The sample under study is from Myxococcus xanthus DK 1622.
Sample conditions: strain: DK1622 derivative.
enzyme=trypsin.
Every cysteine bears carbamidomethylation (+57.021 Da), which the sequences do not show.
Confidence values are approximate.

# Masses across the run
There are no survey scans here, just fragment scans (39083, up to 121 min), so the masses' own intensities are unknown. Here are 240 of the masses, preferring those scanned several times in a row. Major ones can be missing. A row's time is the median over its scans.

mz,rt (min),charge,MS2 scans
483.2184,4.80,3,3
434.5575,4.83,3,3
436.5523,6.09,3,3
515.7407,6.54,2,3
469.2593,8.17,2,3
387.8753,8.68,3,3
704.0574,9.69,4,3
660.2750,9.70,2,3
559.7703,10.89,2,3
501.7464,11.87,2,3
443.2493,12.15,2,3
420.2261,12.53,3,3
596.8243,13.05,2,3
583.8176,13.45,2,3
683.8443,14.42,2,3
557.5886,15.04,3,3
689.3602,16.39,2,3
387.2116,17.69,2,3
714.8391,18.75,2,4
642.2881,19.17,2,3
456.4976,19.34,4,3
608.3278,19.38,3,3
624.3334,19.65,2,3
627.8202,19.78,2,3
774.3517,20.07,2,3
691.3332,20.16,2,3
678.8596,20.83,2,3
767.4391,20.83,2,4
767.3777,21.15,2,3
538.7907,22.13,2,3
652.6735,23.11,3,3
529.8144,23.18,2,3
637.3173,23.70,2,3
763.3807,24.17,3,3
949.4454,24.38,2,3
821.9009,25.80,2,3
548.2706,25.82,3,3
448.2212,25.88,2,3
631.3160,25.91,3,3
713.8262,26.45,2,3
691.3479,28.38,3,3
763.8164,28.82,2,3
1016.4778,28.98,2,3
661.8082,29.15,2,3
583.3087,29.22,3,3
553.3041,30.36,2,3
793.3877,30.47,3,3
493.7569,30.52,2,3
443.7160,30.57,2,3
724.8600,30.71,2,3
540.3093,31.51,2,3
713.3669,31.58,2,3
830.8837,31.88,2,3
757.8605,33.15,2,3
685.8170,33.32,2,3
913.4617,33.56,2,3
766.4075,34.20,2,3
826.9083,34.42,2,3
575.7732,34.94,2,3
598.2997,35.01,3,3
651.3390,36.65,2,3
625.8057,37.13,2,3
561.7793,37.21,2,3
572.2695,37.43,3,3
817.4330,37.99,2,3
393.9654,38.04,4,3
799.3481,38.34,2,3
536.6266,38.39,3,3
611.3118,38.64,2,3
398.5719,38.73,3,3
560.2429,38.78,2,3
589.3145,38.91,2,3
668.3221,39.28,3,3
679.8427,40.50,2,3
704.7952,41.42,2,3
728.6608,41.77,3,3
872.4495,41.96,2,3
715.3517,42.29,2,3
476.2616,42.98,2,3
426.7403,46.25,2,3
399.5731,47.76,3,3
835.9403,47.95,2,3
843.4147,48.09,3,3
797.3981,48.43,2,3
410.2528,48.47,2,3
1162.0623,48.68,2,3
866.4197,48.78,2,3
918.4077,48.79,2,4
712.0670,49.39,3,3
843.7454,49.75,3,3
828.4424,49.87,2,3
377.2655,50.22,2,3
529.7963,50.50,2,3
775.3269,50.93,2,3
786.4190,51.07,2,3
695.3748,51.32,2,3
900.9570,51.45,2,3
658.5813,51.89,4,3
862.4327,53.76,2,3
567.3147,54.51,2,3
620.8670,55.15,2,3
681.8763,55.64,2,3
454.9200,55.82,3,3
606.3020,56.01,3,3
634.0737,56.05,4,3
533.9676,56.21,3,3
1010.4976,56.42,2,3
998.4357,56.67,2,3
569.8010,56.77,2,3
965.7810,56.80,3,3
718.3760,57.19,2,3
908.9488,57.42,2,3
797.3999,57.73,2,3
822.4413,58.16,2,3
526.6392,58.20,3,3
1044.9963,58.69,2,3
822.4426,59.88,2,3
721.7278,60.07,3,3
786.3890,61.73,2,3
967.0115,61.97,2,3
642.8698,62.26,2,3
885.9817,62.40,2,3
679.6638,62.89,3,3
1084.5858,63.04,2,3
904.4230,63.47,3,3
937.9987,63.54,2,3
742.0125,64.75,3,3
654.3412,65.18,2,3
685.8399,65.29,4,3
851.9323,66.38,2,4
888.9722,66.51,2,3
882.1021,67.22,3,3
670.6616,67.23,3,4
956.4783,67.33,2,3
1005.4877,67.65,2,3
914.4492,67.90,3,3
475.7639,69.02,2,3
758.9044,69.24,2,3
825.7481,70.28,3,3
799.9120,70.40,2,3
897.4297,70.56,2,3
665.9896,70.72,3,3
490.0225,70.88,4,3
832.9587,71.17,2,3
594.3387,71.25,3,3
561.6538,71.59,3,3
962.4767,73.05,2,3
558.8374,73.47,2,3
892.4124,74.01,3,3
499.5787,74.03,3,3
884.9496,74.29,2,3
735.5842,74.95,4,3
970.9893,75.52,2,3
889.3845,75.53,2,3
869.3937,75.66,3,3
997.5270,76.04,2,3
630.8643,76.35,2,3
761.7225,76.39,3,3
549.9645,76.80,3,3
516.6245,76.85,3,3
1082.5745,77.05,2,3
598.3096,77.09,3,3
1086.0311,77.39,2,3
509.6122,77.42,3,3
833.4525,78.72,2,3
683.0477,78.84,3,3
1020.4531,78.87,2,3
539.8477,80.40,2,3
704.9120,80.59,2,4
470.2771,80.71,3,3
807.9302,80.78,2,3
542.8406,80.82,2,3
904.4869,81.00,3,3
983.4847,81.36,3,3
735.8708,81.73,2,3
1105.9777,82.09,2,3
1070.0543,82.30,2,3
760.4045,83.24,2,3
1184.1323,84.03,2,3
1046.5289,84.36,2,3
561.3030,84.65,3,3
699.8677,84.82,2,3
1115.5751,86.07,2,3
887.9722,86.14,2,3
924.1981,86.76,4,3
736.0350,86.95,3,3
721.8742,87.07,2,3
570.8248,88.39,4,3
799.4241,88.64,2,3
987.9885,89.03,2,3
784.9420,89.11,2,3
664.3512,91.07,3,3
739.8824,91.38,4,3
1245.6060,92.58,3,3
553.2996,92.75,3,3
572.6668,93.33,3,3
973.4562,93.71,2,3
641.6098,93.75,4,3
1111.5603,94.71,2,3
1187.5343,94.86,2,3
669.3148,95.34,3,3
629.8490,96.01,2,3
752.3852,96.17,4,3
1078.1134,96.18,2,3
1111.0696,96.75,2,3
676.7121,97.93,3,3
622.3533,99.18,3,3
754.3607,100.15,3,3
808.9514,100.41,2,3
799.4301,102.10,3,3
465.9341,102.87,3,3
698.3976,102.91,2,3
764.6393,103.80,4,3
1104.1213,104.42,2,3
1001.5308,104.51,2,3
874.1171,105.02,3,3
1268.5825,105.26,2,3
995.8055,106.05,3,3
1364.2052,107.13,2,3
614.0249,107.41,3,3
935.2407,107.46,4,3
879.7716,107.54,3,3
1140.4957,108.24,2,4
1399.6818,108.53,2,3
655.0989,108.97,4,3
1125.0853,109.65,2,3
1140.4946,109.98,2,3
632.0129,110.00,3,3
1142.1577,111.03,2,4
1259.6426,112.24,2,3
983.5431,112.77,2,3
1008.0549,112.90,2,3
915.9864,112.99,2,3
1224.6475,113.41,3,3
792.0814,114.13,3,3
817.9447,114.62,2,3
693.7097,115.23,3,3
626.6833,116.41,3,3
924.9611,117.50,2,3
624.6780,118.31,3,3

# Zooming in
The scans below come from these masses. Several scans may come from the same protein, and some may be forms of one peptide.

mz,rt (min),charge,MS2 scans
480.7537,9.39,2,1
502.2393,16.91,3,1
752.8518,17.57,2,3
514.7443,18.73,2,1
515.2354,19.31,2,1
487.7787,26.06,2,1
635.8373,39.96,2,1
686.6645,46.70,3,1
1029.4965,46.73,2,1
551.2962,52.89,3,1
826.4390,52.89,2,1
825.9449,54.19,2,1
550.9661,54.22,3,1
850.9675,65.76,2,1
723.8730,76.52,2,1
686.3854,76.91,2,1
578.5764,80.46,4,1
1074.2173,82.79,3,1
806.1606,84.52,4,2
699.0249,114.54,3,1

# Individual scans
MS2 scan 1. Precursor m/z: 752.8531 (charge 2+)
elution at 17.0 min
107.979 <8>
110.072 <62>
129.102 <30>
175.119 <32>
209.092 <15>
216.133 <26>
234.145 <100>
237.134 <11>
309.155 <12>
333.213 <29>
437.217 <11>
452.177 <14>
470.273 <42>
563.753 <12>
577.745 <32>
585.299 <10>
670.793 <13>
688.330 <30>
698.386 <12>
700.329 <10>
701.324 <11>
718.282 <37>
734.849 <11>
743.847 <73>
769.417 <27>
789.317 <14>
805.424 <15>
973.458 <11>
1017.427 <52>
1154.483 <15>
Ranking:
* EPGADEHALDHVSK (99%)
Protein: Transporter (MXAN_6785, Q1CXH1)
Fragment matches: 234.15 y(2), 743.85 prec-H2O 2+, 110.07 Imm-H, 1017.43 b(10)-H2O, 470.27 y(4), 718.28 b(7)-H2O, 577.75 b(11)-H2O 2+, 688.33 y(13) 2+, 129.10 y(1)-H2O, 333.21 y(3), 769.42 y(7), 216.13 y(2)-H2O, 209.09 b(2)-H2O, 1154.48 b(11)-H2O, 452.18 b(5)-H2O, 789.32 b(8)-H2O, 670.79 b(13)-H2O 2+, 698.39 y(6), 437.22 int HALD, 237.13 int HV, 585.30 y(5)

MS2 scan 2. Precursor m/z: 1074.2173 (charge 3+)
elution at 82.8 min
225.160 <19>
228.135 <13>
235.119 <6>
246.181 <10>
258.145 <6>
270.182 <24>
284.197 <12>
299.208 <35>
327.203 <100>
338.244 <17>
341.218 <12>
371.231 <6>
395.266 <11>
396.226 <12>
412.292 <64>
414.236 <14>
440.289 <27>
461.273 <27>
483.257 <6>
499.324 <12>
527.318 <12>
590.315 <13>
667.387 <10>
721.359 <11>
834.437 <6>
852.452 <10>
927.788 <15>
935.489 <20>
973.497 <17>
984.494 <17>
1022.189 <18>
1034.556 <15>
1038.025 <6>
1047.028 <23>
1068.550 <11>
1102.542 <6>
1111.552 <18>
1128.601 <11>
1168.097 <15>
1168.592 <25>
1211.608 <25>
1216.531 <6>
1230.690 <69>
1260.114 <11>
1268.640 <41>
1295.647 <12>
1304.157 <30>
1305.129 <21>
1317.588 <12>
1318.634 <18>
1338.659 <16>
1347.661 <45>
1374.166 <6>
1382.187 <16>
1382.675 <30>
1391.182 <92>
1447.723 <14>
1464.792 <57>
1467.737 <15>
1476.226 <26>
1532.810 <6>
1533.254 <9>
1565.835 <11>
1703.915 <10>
Ranking:
* GVLGLSSANSLEFNEHTPHPVVTLMESQVK (99%)
Protein: CTP synthase (pyrG, Q1DDB7)
Fragment matches: 327.20 b(4), 1391.18 y(25) 2+, 1230.69 y(11), 412.29 a(5), 1464.79 y(13), 1347.66 y(24) 2+, 1268.64 y(22) 2+, 299.21 a(4), 1382.68 y(25)-NH3 2+, 1304.16 y(23) 2+, 461.27 y(4), 440.29 b(5), 1476.23 y(27) 2+, 1168.59 y(20) 2+ 13C, 1211.61 y(21) 2+, 270.18 b(3), 1047.03 y(18) 2+, 935.49 y(8), 1111.55 y(19) 2+, 1022.19 y(28) 3+, 973.50 y(17) 2+, 984.49 y(27) 3+, 1382.19 y(25)-H2O 2+, 1338.66 y(24)-H2O 2+, 1034.56 y(9), 1168.10 y(20) 2+, 1467.74 y(27)-NH3 2+, 1447.72 y(26) 2+, 228.14 int QV, 590.32 y(5), 1295.65 y(23)-NH3 2+, 527.32 b(6), 499.32 a(6), 284.20 int LGL, 1068.55 prec-NH3 3+, 721.36 y(6), 1260.11 y(22)-NH3 2+, 1565.84 y(14), 1128.60 b(12), 667.39 b(8)-H2O, 246.18 y(2), 258.15 int GLS, 834.44 y(7), 1102.54 y(19)-H2O 2+, 235.12 int PH, 371.23 int LGLS, 1038.03 y(18)-H2O 2+

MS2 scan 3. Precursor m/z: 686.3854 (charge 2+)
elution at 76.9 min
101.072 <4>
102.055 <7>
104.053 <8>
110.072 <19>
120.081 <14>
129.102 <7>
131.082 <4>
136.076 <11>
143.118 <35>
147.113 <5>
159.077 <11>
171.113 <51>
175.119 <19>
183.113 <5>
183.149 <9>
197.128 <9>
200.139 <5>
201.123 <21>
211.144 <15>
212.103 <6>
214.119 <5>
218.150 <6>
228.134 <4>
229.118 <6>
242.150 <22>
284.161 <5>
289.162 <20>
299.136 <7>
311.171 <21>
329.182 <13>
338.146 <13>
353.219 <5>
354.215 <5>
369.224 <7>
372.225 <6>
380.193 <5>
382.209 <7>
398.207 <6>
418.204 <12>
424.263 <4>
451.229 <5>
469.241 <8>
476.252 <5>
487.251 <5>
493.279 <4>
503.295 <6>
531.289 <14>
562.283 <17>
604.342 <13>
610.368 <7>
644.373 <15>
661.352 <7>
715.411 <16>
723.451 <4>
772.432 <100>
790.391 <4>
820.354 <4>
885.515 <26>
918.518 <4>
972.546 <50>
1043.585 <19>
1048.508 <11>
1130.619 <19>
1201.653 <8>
Ranking:
* GLASASIGALLENR (99%)
Protein: CTP synthase (pyrG, Q1DDB7)
Fragment matches: 772.43 y(7), 171.11 b(2), 972.55 y(9), 143.12 a(2), 885.52 y(8), 242.15 b(3), 311.17 b(4)-H2O, 201.12 int SI, 289.16 y(2), 175.12 y(1), 1130.62 y(11), 1043.59 y(10), 715.41 y(6), 644.37 y(5), 531.29 y(4), 329.18 b(4), 418.20 y(3), 159.08 int AS, 1201.65 y(12), 469.24 b(6)-H2O, 382.21 b(5)-H2O, 102.06 Imm-E, 487.25 b(6), 183.11 int SI-H2O, 131.08 int AS-CO
Probably mixed in: EAHPGMAFVDGDAHGFVVLEVGGTEAK, charge 4, m/z 685.83; its peaks: 147.11 y(1), 218.15 y(2), 338.15 b(3), 562.28 y(6), 661.35 y(7), 790.39 y(8)

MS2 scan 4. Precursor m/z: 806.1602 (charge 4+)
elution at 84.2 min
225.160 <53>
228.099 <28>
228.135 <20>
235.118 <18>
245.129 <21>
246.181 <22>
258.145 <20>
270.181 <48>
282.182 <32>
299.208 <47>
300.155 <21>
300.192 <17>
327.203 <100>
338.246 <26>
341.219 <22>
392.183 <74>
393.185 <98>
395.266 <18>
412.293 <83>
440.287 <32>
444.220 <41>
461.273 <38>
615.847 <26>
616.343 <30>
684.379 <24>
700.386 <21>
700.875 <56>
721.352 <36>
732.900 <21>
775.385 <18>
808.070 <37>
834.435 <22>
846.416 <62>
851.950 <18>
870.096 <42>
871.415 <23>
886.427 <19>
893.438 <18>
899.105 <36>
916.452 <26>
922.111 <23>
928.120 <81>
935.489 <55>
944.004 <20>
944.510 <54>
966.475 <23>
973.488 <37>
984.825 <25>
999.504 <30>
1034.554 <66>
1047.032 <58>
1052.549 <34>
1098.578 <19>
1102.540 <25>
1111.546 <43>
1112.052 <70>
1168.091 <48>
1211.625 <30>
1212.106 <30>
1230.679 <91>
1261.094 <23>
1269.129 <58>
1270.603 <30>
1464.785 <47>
Against scan 2, this peptide measures about 0.98 Da heavier. The peaks in common include that scan's y(9), y(11), y(13), y(17) 2+, y(18) 2+, y(19) 2+, y(20) 2+ and y(21) 2+. Shifted by that mass, divided by the ion's charge: that scan's y(22) 2+ to 1269.13, y(27) 3+ to 984.83.
Ranking:
* GVLGLSSAN[Deamidated]SLEFNEHTPHPVVTLMESQVK (80%)
* GVLGLSSANSLEFNEHTPHPVVTLMESQVK via the M+1 peak (10%)
Protein: CTP synthase (pyrG, Q1DDB7)
Fragment matches under the best match: 327.20 b(4), 1230.68 y(11), 412.29 a(5), 928.12 y(25) 3+, 1112.05 y(19) 2+ 13C, 1034.55 y(9), 846.42 y(22) 3+, 1047.03 y(18) 2+, 1269.13 y(22) 2+, 935.49 y(8), 270.18 b(3), 1168.09 y(20) 2+, 1464.79 y(13), 299.21 a(4), 1111.55 y(19) 2+, 870.10 y(23) 3+, 461.27 y(4), 973.49 y(17) 2+, 808.07 y(21) 3+, 721.35 y(6), 899.11 y(24) 3+, 440.29 b(5), 282.18 int VVT-H2O, 616.34 y(11) 2+ 13C, 1211.63 y(21) 2+, 615.85 y(11) 2+, 1102.54 y(19)-H2O 2+, 984.83 y(27) 3+, 684.38 y(12) 2+, 834.44 y(7), 246.18 y(2), 732.90 y(13) 2+, 228.14 int QV, 258.15 int GLS, 851.95 y(15) 2+, 235.12 int PH, 300.19 int VVT

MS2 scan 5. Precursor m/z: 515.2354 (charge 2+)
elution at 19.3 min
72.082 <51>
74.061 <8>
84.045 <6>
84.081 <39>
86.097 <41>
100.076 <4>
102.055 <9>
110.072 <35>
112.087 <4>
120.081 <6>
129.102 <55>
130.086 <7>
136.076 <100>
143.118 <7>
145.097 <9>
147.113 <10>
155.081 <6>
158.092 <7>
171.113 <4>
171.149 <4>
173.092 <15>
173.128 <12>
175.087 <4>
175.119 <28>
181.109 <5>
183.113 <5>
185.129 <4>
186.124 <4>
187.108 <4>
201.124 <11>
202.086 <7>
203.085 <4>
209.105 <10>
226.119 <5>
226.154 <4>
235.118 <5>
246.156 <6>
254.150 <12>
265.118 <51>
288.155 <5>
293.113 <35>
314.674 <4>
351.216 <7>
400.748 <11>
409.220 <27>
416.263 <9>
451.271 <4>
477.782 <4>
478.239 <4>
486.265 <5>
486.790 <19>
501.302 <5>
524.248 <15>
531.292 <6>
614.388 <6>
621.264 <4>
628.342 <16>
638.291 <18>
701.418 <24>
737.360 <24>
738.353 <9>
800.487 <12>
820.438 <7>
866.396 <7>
Ranking:
* YEVNN[Deamidated]AYR (98%)
Protein: CTP synthase (pyrG, Q1DDB7)
Fragment matches: 136.08 Imm-Y, 265.12 a(2), 72.08 Imm-V, 293.11 b(2), 175.12 y(1), 409.22 y(3), 737.36 y(6), 638.29 y(5), 524.25 y(4), 102.06 Imm-E, 158.09 y(1)-NH3, 866.40 y(7), 84.05 Imm-E-H2O, 112.09 Imm-R-NH3

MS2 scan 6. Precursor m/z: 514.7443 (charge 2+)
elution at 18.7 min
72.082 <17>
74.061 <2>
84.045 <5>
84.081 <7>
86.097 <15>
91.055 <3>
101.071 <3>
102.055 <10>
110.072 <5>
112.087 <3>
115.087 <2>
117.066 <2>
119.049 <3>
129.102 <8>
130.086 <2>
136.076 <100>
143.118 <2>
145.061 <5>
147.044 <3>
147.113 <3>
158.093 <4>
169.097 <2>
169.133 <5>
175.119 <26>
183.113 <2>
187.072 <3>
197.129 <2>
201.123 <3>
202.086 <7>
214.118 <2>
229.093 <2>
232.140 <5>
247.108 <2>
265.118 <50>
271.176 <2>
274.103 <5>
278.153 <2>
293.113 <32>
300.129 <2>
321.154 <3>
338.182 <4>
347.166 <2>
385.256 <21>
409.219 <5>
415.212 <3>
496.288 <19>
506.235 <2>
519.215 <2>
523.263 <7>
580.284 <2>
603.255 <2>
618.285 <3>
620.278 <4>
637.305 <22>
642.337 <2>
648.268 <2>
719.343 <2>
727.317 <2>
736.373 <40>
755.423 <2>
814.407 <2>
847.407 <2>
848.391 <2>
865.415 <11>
Compared with scan 5, this peptide measures about 0.98 Da lighter. Recurring here: that scan's b(2), y(1) and y(3). Moved by the same mass: that scan's y(4) to 523.26, y(5) to 637.31, y(6) to 736.37, y(7) to 865.42.
Ranking:
* YEVNNAYR (99%)
Protein: CTP synthase (pyrG, Q1DDB7)
Fragment matches: 136.08 Imm-Y, 265.12 a(2), 736.37 y(6), 293.11 b(2), 175.12 y(1), 637.31 y(5), 72.08 Imm-V, 865.42 y(7), 102.06 Imm-E, 523.26 y(4), 84.05 Imm-E-H2O, 409.22 y(3), 158.09 y(1)-NH3, 338.18 y(2), 321.15 y(2)-NH3, 112.09 Imm-R-NH3, 847.41 y(7)-H2O, 300.13 int NNA, 719.34 y(6)-NH3, 214.12 int VN, 229.09 int NN, 848.39 y(7)-NH3

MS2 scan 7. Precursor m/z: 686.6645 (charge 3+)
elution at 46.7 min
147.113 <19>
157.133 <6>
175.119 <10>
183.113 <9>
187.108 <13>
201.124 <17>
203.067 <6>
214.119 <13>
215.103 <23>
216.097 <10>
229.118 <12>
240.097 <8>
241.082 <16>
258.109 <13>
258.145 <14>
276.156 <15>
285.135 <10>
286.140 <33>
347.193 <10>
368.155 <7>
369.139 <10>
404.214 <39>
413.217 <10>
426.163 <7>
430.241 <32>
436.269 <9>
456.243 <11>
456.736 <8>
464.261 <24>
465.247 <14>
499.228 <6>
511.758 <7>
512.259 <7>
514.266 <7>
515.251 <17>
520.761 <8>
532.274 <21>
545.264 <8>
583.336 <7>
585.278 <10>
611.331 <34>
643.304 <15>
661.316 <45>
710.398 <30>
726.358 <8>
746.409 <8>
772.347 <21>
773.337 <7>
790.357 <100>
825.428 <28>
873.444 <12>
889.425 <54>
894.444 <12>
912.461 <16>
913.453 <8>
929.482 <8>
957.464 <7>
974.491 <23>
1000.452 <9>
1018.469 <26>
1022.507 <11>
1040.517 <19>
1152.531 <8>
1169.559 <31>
Ranking:
* VNLHFVDSQEVEEQGAEK (99%)
Protein: CTP synthase (pyrG, Q1DDB7)
Fragment matches: 790.36 y(7), 889.43 y(8), 661.32 y(6), 404.21 y(4), 611.33 b(5), 1169.56 b(10), 710.40 b(6), 825.43 b(7), 1018.47 y(9), 464.26 b(4), 215.10 int VD, 772.35 y(7)-H2O, 532.27 y(5), 1040.52 b(9), 147.11 y(1), 515.25 y(5)-NH3, 201.12 int EV-CO, 912.46 b(8), 276.16 y(2), 643.30 y(6)-H2O, 258.15 y(2)-H2O, 214.12 b(2), 258.11 int QE, 187.11 int VD-CO, 229.12 int EV, 894.44 b(8)-H2O, 1022.51 b(9)-H2O, 347.19 y(3), 216.10 int SQ, 413.22 b(7) 2+, 285.14 int HF, 585.28 b(10) 2+, 1000.45 y(9)-H2O, 436.27 a(4), 240.10 int QE-H2O, 520.76 b(9) 2+, 456.74 b(8) 2+, 1152.53 b(10)-NH3, 773.34 y(7)-NH3, 514.27 y(5)-H2O, 583.34 a(5), 512.26 int NLHF, 511.76 b(9)-H2O 2+, 203.07 int DS, 499.23 int HFVD

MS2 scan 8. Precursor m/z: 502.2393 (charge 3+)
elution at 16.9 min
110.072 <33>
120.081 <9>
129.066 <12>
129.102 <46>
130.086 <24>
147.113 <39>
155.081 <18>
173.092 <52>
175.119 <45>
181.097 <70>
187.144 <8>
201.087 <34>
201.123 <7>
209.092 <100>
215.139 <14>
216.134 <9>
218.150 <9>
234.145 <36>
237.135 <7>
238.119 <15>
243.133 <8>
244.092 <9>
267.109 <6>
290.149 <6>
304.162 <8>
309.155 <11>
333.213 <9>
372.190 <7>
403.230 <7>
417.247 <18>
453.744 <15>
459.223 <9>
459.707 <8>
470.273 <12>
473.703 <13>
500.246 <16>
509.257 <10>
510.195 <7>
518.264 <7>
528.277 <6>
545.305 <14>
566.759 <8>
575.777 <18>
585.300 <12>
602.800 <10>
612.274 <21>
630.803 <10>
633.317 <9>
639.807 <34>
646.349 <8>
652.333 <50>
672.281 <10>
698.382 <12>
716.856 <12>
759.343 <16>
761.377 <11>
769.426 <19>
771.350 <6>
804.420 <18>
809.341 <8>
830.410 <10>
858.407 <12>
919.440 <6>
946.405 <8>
Same neutral mass as scan 1, in a different charge state and at about the same time. Shared peaks include that scan's y(2), y(3), y(4), y(5), y(6) and y(7).
Ranking:
* EPGADEHALDHVSK (99%)
Protein: Transporter (MXAN_6785, Q1CXH1)
Fragment matches: 209.09 b(2)-H2O, 129.10 y(1)-H2O, 147.11 y(1), 234.15 y(2), 639.81 y(12) 2+, 110.07 Imm-H, 130.09 y(1)-NH3, 769.43 y(7), 575.78 y(10) 2+, 453.74 y(8) 2+, 698.38 y(6), 470.27 y(4), 585.30 y(5), 630.80 y(12)-H2O 2+, 509.26 y(9)-H2O 2+, 459.22 y(13) 3+, 216.13 y(2)-H2O, 333.21 y(3), 244.09 int GAD, 518.26 y(9) 2+

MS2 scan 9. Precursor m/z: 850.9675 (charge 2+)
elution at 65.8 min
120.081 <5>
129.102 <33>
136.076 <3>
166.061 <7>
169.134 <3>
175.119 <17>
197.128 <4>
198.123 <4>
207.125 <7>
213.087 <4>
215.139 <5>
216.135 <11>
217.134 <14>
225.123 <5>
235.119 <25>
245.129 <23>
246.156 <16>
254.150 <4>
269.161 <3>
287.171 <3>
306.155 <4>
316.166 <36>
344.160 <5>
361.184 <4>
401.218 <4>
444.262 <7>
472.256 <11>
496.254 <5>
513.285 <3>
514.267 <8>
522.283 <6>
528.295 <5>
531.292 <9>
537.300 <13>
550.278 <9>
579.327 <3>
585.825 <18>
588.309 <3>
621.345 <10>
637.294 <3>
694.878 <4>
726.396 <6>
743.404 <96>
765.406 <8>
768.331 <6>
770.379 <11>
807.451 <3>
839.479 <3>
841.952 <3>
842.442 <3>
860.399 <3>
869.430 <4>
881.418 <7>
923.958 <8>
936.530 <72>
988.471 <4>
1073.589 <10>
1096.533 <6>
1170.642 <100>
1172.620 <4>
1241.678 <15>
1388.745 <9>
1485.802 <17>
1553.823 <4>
Ranking:
* SKPFAPHPLFSGFIR (99%)
Protein: CTP synthase (pyrG, Q1DDB7)
Fragment matches: 1170.64 y(10), 743.40 y(13) 2+, 936.53 y(8), 316.17 int PFA, 235.12 int PH, 245.13 int PF, 585.83 y(10) 2+, 1485.80 y(13), 175.12 y(1), 1241.68 y(11), 217.13 int PF-CO, 537.30 y(9) 2+, 216.14 b(2), 621.35 y(11) 2+, 1073.59 y(9), 550.28 int PFAPH, 1388.75 y(12), 531.29 b(5), 514.27 b(5)-NH3, 765.41 b(7), 444.26 int KPFA, 207.13 int PH-CO, 726.40 y(6), 528.30 y(9)-H2O 2+, 120.08 Imm-F, 694.88 y(12) 2+, 198.12 b(2)-H2O, 306.16 int APH, 513.29 b(5)-H2O, 579.33 y(5), 807.45 y(14) 2+, 839.48 y(7)

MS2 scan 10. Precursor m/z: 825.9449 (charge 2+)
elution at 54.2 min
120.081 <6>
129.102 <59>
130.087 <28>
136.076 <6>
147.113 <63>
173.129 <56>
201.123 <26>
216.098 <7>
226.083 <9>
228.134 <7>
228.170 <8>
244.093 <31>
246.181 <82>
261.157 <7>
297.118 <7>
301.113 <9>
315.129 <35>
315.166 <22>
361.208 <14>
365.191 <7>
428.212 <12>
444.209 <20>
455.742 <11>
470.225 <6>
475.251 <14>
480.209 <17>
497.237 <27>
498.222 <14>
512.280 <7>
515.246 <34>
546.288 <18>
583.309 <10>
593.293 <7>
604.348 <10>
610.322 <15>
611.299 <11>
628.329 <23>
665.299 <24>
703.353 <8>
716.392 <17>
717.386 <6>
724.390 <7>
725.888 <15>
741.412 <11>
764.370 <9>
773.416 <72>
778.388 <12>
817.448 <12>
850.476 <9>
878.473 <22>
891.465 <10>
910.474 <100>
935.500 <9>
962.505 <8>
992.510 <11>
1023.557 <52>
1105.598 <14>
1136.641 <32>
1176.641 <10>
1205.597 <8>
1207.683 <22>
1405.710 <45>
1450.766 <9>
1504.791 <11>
Ranking:
* SLNEALLHGGIANDVK (99%)
Protein: CTP synthase (pyrG, Q1DDB7)
Fragment matches: 910.47 y(9), 246.18 y(2), 773.42 y(8), 147.11 y(1), 129.10 y(1)-H2O, 173.13 a(2), 1023.56 y(10), 1405.71 b(14), 315.13 int NEA, 515.25 b(5), 1136.64 y(11), 244.09 int NE, 130.09 y(1)-NH3, 497.24 b(5)-H2O, 201.12 b(2), 628.33 b(6), 1207.68 y(12), 315.17 b(3), 878.47 b(8), 444.21 b(4), 546.29 y(5), 716.39 y(7), 610.32 b(6)-H2O, 725.89 y(14) 2+, 361.21 y(3), 498.22 b(5)-NH3, 475.25 y(4), 1105.60 b(11), 428.21 int LNEA, 611.30 b(6)-NH3, 992.51 b(10), 455.74 y(9) 2+, 741.41 b(7), 1504.79 b(15), 1176.64 b(12), 604.35 y(12) 2+, 226.08 int NE-H2O, 301.11 int AND, 935.50 b(9), 850.48 a(8), 1450.77 y(14), 703.35 b(14) 2+, 228.17 y(2)-H2O, 365.19 int LHGG, 724.39 b(7)-NH3, 297.12 int NEA-H2O, 216.10 int NE-CO, 228.13 int LN, 512.28 y(10) 2+

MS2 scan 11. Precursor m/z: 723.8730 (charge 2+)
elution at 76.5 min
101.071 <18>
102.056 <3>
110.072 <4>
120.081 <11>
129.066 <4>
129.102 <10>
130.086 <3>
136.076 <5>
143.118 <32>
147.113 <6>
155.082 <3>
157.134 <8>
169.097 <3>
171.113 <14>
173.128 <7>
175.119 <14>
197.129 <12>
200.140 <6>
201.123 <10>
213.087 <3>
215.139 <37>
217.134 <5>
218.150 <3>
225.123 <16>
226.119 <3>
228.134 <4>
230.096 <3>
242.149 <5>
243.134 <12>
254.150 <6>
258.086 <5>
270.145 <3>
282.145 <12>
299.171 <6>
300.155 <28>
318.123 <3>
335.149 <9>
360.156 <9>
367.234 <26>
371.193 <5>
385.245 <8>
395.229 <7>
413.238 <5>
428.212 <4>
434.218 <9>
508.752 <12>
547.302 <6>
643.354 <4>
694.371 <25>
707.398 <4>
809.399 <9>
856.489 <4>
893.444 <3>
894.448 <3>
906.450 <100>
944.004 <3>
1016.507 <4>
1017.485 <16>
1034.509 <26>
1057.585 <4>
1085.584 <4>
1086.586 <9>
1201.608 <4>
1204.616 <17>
Ranking:
* EIGIQPDFLVCR (99%)
Protein: CTP synthase (pyrG, Q1DDB7)
Fragment matches: 906.45 y(7), 215.14 a(2), 143.12 int IG-CO, 300.16 b(3), 1034.51 y(8), 694.37 y(5), 101.07 Imm-Q, 1204.62 y(10), 225.12 b(2)-H2O, 1017.49 y(8)-NH3, 171.11 int IG, 175.12 y(1), 282.15 b(3)-H2O, 508.75 y(8)-H2O 2+, 243.13 b(2), 120.08 Imm-F, 360.16 int PDF, 809.40 y(6), 335.15 y(2), 434.22 y(3), 385.25 a(4), 395.23 b(4)-H2O, 299.17 int GIQ, 547.30 y(4), 242.15 int IQ, 413.24 b(4), 1016.51 y(8)-H2O, 226.12 int QP, 213.09 int PD, 102.06 a(1), 318.12 y(2)-NH3

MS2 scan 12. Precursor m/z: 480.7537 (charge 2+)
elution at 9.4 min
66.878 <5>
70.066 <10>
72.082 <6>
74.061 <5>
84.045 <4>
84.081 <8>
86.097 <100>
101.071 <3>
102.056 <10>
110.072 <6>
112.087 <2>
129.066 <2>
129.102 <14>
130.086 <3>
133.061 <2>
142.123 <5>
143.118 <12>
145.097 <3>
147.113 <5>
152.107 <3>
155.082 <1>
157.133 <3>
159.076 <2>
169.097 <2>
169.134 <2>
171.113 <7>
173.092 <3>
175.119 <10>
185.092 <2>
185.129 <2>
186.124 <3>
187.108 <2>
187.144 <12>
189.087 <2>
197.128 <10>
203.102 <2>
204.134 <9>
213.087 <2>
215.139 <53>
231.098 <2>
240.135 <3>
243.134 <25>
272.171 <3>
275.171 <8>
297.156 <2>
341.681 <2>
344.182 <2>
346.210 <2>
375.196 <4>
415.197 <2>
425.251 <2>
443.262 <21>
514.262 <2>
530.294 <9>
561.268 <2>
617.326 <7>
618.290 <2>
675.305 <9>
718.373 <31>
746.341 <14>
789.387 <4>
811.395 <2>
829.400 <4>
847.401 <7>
Ranking:
* LETSSPAAGK (99%)
Protein: Transporter (MXAN_6785, Q1CXH1)
Fragment matches: 86.10 Imm-L/I, 215.14 a(2), 718.37 y(8), 243.13 b(2), 443.26 y(5), 129.10 y(1)-H2O, 70.07 Imm-P, 102.06 Imm-E, 204.13 y(2), 530.29 y(6), 84.08 Imm-K-NH3, 275.17 y(3), 617.33 y(7), 74.06 Imm-T, 147.11 y(1), 84.05 Imm-E-H2O, 829.40 y(9)-H2O, 101.07 int AG-CO, 130.09 y(1)-NH3, 186.12 y(2)-H2O, 240.14 int PAA, 169.10 int PA, 346.21 y(4), 129.07 int AG, 344.18 b(3), 213.09 int ET-H2O, 231.10 int ET, 187.11 y(2)-NH3, 203.10 int ET-CO, 185.09 int SP, 189.09 int TS, 297.16 int PAAG

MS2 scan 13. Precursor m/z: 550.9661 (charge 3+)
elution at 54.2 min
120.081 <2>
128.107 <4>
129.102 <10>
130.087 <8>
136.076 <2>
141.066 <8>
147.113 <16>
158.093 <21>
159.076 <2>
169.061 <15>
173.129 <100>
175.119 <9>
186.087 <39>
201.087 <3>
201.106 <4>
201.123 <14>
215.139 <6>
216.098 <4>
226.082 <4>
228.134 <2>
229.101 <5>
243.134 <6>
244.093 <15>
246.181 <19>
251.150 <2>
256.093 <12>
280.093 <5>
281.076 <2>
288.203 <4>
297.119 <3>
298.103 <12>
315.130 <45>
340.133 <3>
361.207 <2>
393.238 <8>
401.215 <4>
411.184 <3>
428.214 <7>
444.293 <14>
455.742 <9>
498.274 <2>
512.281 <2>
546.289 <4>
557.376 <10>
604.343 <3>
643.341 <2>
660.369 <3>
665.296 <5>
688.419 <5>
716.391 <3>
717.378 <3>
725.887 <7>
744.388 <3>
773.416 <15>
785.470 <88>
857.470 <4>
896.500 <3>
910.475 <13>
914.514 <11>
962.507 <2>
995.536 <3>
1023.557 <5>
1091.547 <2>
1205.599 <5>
Same neutral mass as scan 10, at another charge and at about the same time. The peaks in common include that scan's y(7), y(8), y(9), y(9) 2+, y(10), y(10) 2+, y(12) 2+ and y(14) 2+.
Ranking:
* SLNEALLHGGIANDVK (99%)
Protein: CTP synthase (pyrG, Q1DDB7)
Fragment matches: 173.13 a(2), 246.18 y(2), 147.11 y(1), 773.42 y(8), 201.12 b(2), 910.48 y(9), 129.10 y(1)-H2O, 455.74 y(9) 2+, 130.09 y(1)-NH3, 725.89 y(14) 2+, 428.21 int LNEA, 1023.56 y(10), 546.29 y(5), 604.34 y(12) 2+, 717.38 y(14)-NH3 2+, 716.39 y(7), 361.21 y(3), 512.28 y(10) 2+, 228.13 int GGI
Probably mixed in: NAEPMLGVIR, charge 2, m/z 550.30; its peaks: 175.12 y(1), 186.09 b(2), 288.20 y(2), 315.13 b(3), 444.29 y(4), 557.38 y(5), 688.42 y(6), 785.47 y(7), 914.51 y(8)

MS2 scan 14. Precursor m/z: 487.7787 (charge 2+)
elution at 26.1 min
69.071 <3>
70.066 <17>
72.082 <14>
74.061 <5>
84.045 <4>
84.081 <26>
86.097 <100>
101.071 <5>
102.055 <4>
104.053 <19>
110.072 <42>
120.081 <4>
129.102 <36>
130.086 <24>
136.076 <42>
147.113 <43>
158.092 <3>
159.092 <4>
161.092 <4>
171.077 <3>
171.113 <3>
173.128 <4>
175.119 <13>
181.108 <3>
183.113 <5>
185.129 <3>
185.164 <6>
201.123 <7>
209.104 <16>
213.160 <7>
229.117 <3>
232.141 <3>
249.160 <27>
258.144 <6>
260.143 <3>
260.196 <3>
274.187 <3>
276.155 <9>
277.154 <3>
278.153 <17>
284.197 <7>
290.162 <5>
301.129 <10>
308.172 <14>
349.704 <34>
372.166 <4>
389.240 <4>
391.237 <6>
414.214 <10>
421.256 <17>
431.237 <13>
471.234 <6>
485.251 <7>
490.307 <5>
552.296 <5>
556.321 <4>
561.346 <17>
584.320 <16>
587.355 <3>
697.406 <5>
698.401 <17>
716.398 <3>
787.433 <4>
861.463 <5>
Ranking:
* IYHAVIMK (99%)
Protein: CTP synthase (pyrG, Q1DDB7)
Fragment matches: 86.10 Imm-L/I, 147.11 y(1), 136.08 Imm-Y, 110.07 Imm-H, 129.10 y(1)-H2O, 349.70 y(6) 2+, 249.16 a(2), 84.08 Imm-K-NH3, 130.09 y(1)-NH3, 104.05 Imm-M, 278.15 y(2), 698.40 y(6), 561.35 y(5), 421.26 int HAVI, 584.32 b(5), 209.10 int HA, 308.17 int HAV, 72.08 Imm-V, 431.24 y(7) 2+, 414.21 b(3), 301.13 int YH, 213.16 int VI, 485.25 b(4), 284.20 int AVI, 471.23 int YHAV, 185.16 int VI-CO, 391.24 y(3), 490.31 y(4), 861.46 y(7), 697.41 b(6), 372.17 int YHA, 556.32 a(5), 260.14 y(2)-H2O, 171.11 int AV, 277.15 b(2), 181.11 int HA-CO

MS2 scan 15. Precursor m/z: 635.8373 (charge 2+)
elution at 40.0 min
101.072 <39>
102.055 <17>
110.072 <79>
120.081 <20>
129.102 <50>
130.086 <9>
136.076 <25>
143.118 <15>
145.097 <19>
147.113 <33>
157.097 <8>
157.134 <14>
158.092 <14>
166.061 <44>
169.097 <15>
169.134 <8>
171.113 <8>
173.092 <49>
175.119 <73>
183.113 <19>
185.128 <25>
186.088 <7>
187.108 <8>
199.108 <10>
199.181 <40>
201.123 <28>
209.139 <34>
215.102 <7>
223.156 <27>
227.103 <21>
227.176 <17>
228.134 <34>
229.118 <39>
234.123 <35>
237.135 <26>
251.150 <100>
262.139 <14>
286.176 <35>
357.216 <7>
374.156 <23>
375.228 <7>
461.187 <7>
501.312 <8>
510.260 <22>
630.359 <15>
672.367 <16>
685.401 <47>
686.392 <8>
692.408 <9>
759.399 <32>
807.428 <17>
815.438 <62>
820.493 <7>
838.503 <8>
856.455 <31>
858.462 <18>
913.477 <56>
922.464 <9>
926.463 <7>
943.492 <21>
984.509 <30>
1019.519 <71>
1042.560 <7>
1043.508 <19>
Ranking:
* IDVQGQELNVR (90%)
Protein: Conserved domain protein (MXAN_4407, Q1D444)
Fragment matches: 175.12 y(1), 815.44 y(7), 229.12 b(2), 101.07 Imm-Q, 201.12 a(2), 943.49 y(8), 102.06 Imm-E, 630.36 y(5), 158.09 y(1)-NH3, 501.31 y(4), 1042.56 y(9), 926.46 y(8)-NH3

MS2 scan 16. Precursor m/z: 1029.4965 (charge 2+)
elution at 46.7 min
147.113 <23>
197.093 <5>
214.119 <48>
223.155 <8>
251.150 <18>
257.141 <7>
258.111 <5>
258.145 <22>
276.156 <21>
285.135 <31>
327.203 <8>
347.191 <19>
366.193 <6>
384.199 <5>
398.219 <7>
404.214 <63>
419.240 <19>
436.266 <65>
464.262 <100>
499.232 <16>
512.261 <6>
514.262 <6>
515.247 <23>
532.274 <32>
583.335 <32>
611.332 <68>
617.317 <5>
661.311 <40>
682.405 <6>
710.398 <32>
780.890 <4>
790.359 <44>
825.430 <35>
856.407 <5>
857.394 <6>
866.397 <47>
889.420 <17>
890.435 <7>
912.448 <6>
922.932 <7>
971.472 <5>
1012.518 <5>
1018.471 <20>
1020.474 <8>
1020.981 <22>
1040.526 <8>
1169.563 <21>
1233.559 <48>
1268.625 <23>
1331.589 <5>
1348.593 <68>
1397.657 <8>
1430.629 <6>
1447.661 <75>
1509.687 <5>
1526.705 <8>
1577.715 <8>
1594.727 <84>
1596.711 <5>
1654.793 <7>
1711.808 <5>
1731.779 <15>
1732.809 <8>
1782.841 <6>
Same neutral mass as scan 7, in a different charge state and at about the same time. Recurring here: that scan's y(2), y(3), y(4), y(5), y(6), y(7), y(8) and y(9).
Ranking:
* VNLHFVDSQEVEEQGAEK (99%)
Protein: CTP synthase (pyrG, Q1DDB7)
Fragment matches: 464.26 b(4), 1594.73 y(14), 1447.66 y(13), 611.33 b(5), 1348.59 y(12), 436.27 a(4), 404.21 y(4), 1233.56 y(11), 214.12 b(2), 866.40 y(15) 2+, 790.36 y(7), 661.31 y(6), 825.43 b(7), 532.27 y(5), 583.34 a(5), 710.40 b(6), 285.14 int HF, 147.11 y(1), 515.25 y(5)-NH3, 1268.63 b(11), 258.15 y(2)-H2O, 1020.98 prec-NH3 2+, 276.16 y(2), 1169.56 b(10), 1018.47 y(9), 347.19 y(3), 251.15 int LH, 889.42 y(8), 499.23 int HFVD, 1731.78 y(15), 1577.72 y(14)-NH3, 1397.66 b(12), 1020.47 prec-H2O 2+, 1040.53 b(9), 327.20 b(3), 1526.71 b(13), 223.16 int LH-CO, 922.93 y(16) 2+, 257.14 int HF-CO, 1654.79 b(14), 398.22 int LHF, 682.41 a(6), 912.45 b(8), 1782.84 b(16), 1430.63 y(13)-NH3, 857.39 y(15)-H2O 2+, 512.26 int NLHF, 514.26 y(5)-H2O, 197.09 b(2)-NH3, 1711.81 b(15), 1509.69 b(13)-NH3, 1012.52 a(9), 258.11 int QE, 856.41 b(15) 2+

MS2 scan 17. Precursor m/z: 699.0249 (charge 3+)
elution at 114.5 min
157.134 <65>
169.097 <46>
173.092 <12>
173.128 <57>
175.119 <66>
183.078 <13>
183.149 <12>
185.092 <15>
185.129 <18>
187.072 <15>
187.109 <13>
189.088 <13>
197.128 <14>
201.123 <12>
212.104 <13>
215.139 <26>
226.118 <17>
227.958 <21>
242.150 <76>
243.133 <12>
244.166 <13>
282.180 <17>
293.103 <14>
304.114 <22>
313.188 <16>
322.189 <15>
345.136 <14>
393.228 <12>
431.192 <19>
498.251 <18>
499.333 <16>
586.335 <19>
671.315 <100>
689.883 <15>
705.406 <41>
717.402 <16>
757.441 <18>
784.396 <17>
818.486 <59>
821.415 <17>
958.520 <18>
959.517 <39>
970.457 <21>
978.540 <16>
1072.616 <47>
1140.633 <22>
Ranking:
* ALGAPAITDPAFDAIYDAFR (99%)
Protein: Sulfatase-modifying factor 1 (MXAN_7471, Q1CVJ8)
Fragment matches: 671.32 y(5), 242.15 b(3), 175.12 y(1), 157.13 a(2), 970.46 y(8), 431.19 int DPAF, 185.13 b(2), 282.18 int PAI, 226.12 int GAP, 784.40 y(6), 978.54 b(11), 313.19 b(4), 322.19 y(2), 393.23 y(3)

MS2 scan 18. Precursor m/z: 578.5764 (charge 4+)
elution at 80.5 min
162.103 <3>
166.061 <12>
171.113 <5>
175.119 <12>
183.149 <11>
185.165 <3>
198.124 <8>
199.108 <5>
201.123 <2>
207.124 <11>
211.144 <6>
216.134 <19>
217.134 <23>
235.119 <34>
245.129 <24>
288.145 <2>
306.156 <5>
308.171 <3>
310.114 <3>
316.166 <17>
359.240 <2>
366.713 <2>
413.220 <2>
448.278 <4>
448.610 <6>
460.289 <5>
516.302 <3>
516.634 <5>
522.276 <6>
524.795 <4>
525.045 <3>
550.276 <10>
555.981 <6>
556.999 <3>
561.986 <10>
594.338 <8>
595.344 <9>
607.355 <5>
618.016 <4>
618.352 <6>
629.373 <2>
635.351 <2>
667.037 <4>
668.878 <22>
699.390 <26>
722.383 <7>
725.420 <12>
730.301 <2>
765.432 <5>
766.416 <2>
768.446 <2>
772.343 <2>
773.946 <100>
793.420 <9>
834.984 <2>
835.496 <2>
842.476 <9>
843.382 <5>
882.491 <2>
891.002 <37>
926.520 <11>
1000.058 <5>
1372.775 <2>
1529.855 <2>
Against scan 9, the neutral mass is about 610.36 Da heavier. Recurring here: scan 9's b(2) and y(1). Shifted by that mass, divided by the ion's charge: that scan's y(9) 2+ to 842.48 (y(15) 2+ here), y(10) 2+ to 891.00 (y(16) 2+ here), y(11) 2+ to 926.52 (y(17) 2+ here), y(12) 2+ to 1000.06 (y(18) 2+ here).
Ranking:
* SKPFAPHPLFSGFIRAALAQR (99%)
Protein: CTP synthase (pyrG, Q1DDB7)
Fragment matches: 773.95 y(14) 2+, 891.00 y(16) 2+, 235.12 int PH, 699.39 y(19) 3+, 245.13 int PF, 217.13 int PF-CO, 668.88 y(12) 2+, 216.13 b(2), 316.17 int PFA, 725.42 y(13) 2+, 175.12 y(1), 207.12 int PH-CO, 926.52 y(17) 2+, 183.15 int PL-CO, 550.28 int PFAPH, 561.99 y(15) 3+, 842.48 y(15) 2+, 595.34 y(11) 2+, 198.12 b(2)-H2O, 594.34 y(16) 3+, 618.35 y(17) 3+ 13C, 211.14 int PL, 765.43 y(14)-NH3 2+, 1000.06 y(18) 2+, 306.16 int APH, 199.11 b(2)-NH3, 516.63 y(14) 3+ 13C, 667.04 y(18) 3+, 618.02 y(17) 3+, 524.80 y(19) 4+, 516.30 y(14) 3+, 525.05 y(19) 4+ 13C, 413.22 int PFAP, 768.45 y(7)-NH3, 1529.86 y(14)-NH3, 629.37 y(6), 882.49 y(16)-NH3 2+
Probably mixed in: LMGHDFAAVADFTLAR, charge 3, m/z 578.96; its peaks: 359.24 y(3), 460.29 y(4), 607.36 y(5), 722.38 y(6), 772.34 b(7), 793.42 y(7), 843.38 b(8)

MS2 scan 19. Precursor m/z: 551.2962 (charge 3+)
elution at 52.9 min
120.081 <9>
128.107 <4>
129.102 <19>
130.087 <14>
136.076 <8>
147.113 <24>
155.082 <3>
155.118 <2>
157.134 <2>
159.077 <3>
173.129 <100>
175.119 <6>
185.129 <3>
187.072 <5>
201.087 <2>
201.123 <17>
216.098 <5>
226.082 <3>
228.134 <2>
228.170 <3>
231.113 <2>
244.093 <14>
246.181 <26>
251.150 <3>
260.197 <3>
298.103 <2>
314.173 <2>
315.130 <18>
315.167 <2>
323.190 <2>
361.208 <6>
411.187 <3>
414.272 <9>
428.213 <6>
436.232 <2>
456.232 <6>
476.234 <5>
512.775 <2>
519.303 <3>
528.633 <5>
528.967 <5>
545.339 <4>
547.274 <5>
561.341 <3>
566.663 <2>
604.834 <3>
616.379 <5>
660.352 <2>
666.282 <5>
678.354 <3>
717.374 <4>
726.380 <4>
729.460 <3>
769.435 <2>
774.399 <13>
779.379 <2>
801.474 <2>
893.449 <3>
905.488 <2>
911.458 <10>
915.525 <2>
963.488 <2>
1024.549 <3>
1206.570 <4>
Compared with scan 13, this peptide measures about 0.99 Da heavier. The peaks in common include scan 13's b(2), y(1), y(2) and y(3). Shifted by that mass, divided by the ion's charge: scan 13's y(5) to 547.27, y(7) to 717.37, y(8) to 774.40, y(9) to 911.46, y(9) 2+ to 456.23.
Ranking:
* SLNEALLHGGIAN[Deamidated]DVK (99%)
Protein: CTP synthase (pyrG, Q1DDB7)
Fragment matches: 173.13 a(2), 246.18 y(2), 147.11 y(1), 129.10 y(1)-H2O, 315.13 int NEA, 201.12 b(2), 244.09 int NE, 130.09 y(1)-NH3, 774.40 y(8), 911.46 y(9), 456.23 y(9) 2+, 361.21 y(3), 428.21 int LNEA, 187.07 int AN[Deamidated], 476.23 y(4), 216.10 int NE-CO, 547.27 y(5), 726.38 y(14) 2+, 717.37 y(7), 159.08 int AN[Deamidated]-CO, 604.83 y(12) 2+, 1024.55 y(10), 185.13 int AL, 226.08 int NE-H2O, 251.15 int LH, 893.45 y(9)-H2O, 228.17 y(2)-H2O, 314.17 int EAL, 157.13 int AL-CO, 201.09 int EA, 660.35 y(6), 228.13 int LN, 315.17 b(3), 512.78 y(10) 2+

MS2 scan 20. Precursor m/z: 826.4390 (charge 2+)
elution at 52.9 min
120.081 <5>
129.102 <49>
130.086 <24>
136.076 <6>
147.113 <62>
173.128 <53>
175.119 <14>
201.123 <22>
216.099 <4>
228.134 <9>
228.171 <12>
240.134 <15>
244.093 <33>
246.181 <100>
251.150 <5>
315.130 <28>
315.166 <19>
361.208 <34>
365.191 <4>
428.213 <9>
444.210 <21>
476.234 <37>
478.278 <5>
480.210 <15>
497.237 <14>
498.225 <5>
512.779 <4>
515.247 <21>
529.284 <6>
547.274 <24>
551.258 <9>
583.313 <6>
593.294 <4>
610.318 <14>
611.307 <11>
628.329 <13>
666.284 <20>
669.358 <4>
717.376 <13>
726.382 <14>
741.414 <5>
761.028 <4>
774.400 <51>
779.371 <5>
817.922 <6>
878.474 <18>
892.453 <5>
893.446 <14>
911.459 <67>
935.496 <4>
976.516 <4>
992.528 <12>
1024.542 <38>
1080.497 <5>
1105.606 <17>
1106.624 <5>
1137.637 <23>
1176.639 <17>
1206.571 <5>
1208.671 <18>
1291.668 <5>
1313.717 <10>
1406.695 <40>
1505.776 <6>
Same neutral mass as scan 19, at another charge and at about the same time. The peaks in common include scan 19's y(4), y(5), y(7), y(8), y(9), y(10), y(10) 2+ and y(14) 2+.
Ranking:
* SLNEALLHGGIAN[Deamidated]DVK (99%)
Protein: CTP synthase (pyrG, Q1DDB7)
Fragment matches: 246.18 y(2), 911.46 y(9), 147.11 y(1), 173.13 a(2), 774.40 y(8), 129.10 y(1)-H2O, 1406.70 b(14), 1024.54 y(10), 476.23 y(4), 361.21 y(3), 244.09 int NE, 315.13 int NEA, 130.09 y(1)-NH3, 547.27 y(5), 1137.64 y(11), 201.12 b(2), 444.21 b(4), 515.25 b(5), 315.17 b(3), 878.47 b(8), 1208.67 y(12), 1105.61 b(11), 1176.64 b(12), 726.38 y(14) 2+, 610.32 b(6)-H2O, 893.45 y(9)-H2O, 497.24 b(5)-H2O, 717.38 y(7), 628.33 b(6), 992.53 b(10), 228.17 y(2)-H2O, 611.31 b(6)-NH3, 228.13 int LN, 428.21 int LNEA, 1505.78 b(15), 817.92 prec-NH3 2+, 741.41 b(7), 1291.67 b(13), 498.23 b(5)-NH3, 251.15 int LH, 935.50 b(9), 216.10 int NE-CO, 669.36 y(13) 2+, 512.78 y(10) 2+, 365.19 int LHGG

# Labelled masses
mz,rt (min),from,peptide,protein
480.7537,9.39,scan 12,LETSSPAAGK,Transporter (Q1CXH1)
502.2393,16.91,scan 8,EPGADEHALDHVSK,Transporter (Q1CXH1)
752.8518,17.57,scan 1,EPGADEHALDHVSK,Transporter (Q1CXH1)
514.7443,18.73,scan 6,YEVNNAYR,pyrG
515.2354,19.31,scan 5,YEVNN[Deamidated]AYR,pyrG
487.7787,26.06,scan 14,IYHAVIMK,pyrG
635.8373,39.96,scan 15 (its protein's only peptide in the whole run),IDVQGQELNVR,Conserved domain protein (Q1D444) (rests on one peptide)
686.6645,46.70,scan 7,VNLHFVDSQEVEEQGAEK,pyrG
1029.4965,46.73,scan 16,VNLHFVDSQEVEEQGAEK,pyrG
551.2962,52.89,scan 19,SLNEALLHGGIAN[Deamidated]DVK,pyrG
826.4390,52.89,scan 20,SLNEALLHGGIAN[Deamidated]DVK,pyrG
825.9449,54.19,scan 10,SLNEALLHGGIANDVK,pyrG
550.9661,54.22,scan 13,SLNEALLHGGIANDVK,pyrG
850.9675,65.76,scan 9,SKPFAPHPLFSGFIR,pyrG
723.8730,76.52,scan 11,EIGIQPDFLVCR,pyrG
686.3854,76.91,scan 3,GLASASIGALLENR,pyrG
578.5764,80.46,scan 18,SKPFAPHPLFSGFIRAALAQR,pyrG
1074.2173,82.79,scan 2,GVLGLSSANSLEFNEHTPHPVVTLMESQVK,pyrG
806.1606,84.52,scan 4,GVLGLSSAN[Deamidated]SLEFNEHTPHPVVTLMESQVK (uncertain),pyrG
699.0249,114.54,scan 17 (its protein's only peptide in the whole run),ALGAPAITDPAFDAIYDAFR,Sulfatase-modifying factor 1 (Q1CVJ8) (rests on one peptide)

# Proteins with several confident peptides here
- Scans 1, 8 and 12: 2 peptides of Transporter (MXAN_6785, Q1CXH1). These scans cover residues 591-604 and 617-626 of its 699 residues.
- Scans 2, 3, 4, 5, 6, 7, 9, 10, 11, 13, 14, 16, 18, 19 and 20: 9 peptides of CTP synthase (pyrG, Q1DDB7). These scans cover residues 22-35, 98-105, 203-214, 311-344, 397-426, 466-473 and 515-535 of its 546 residues.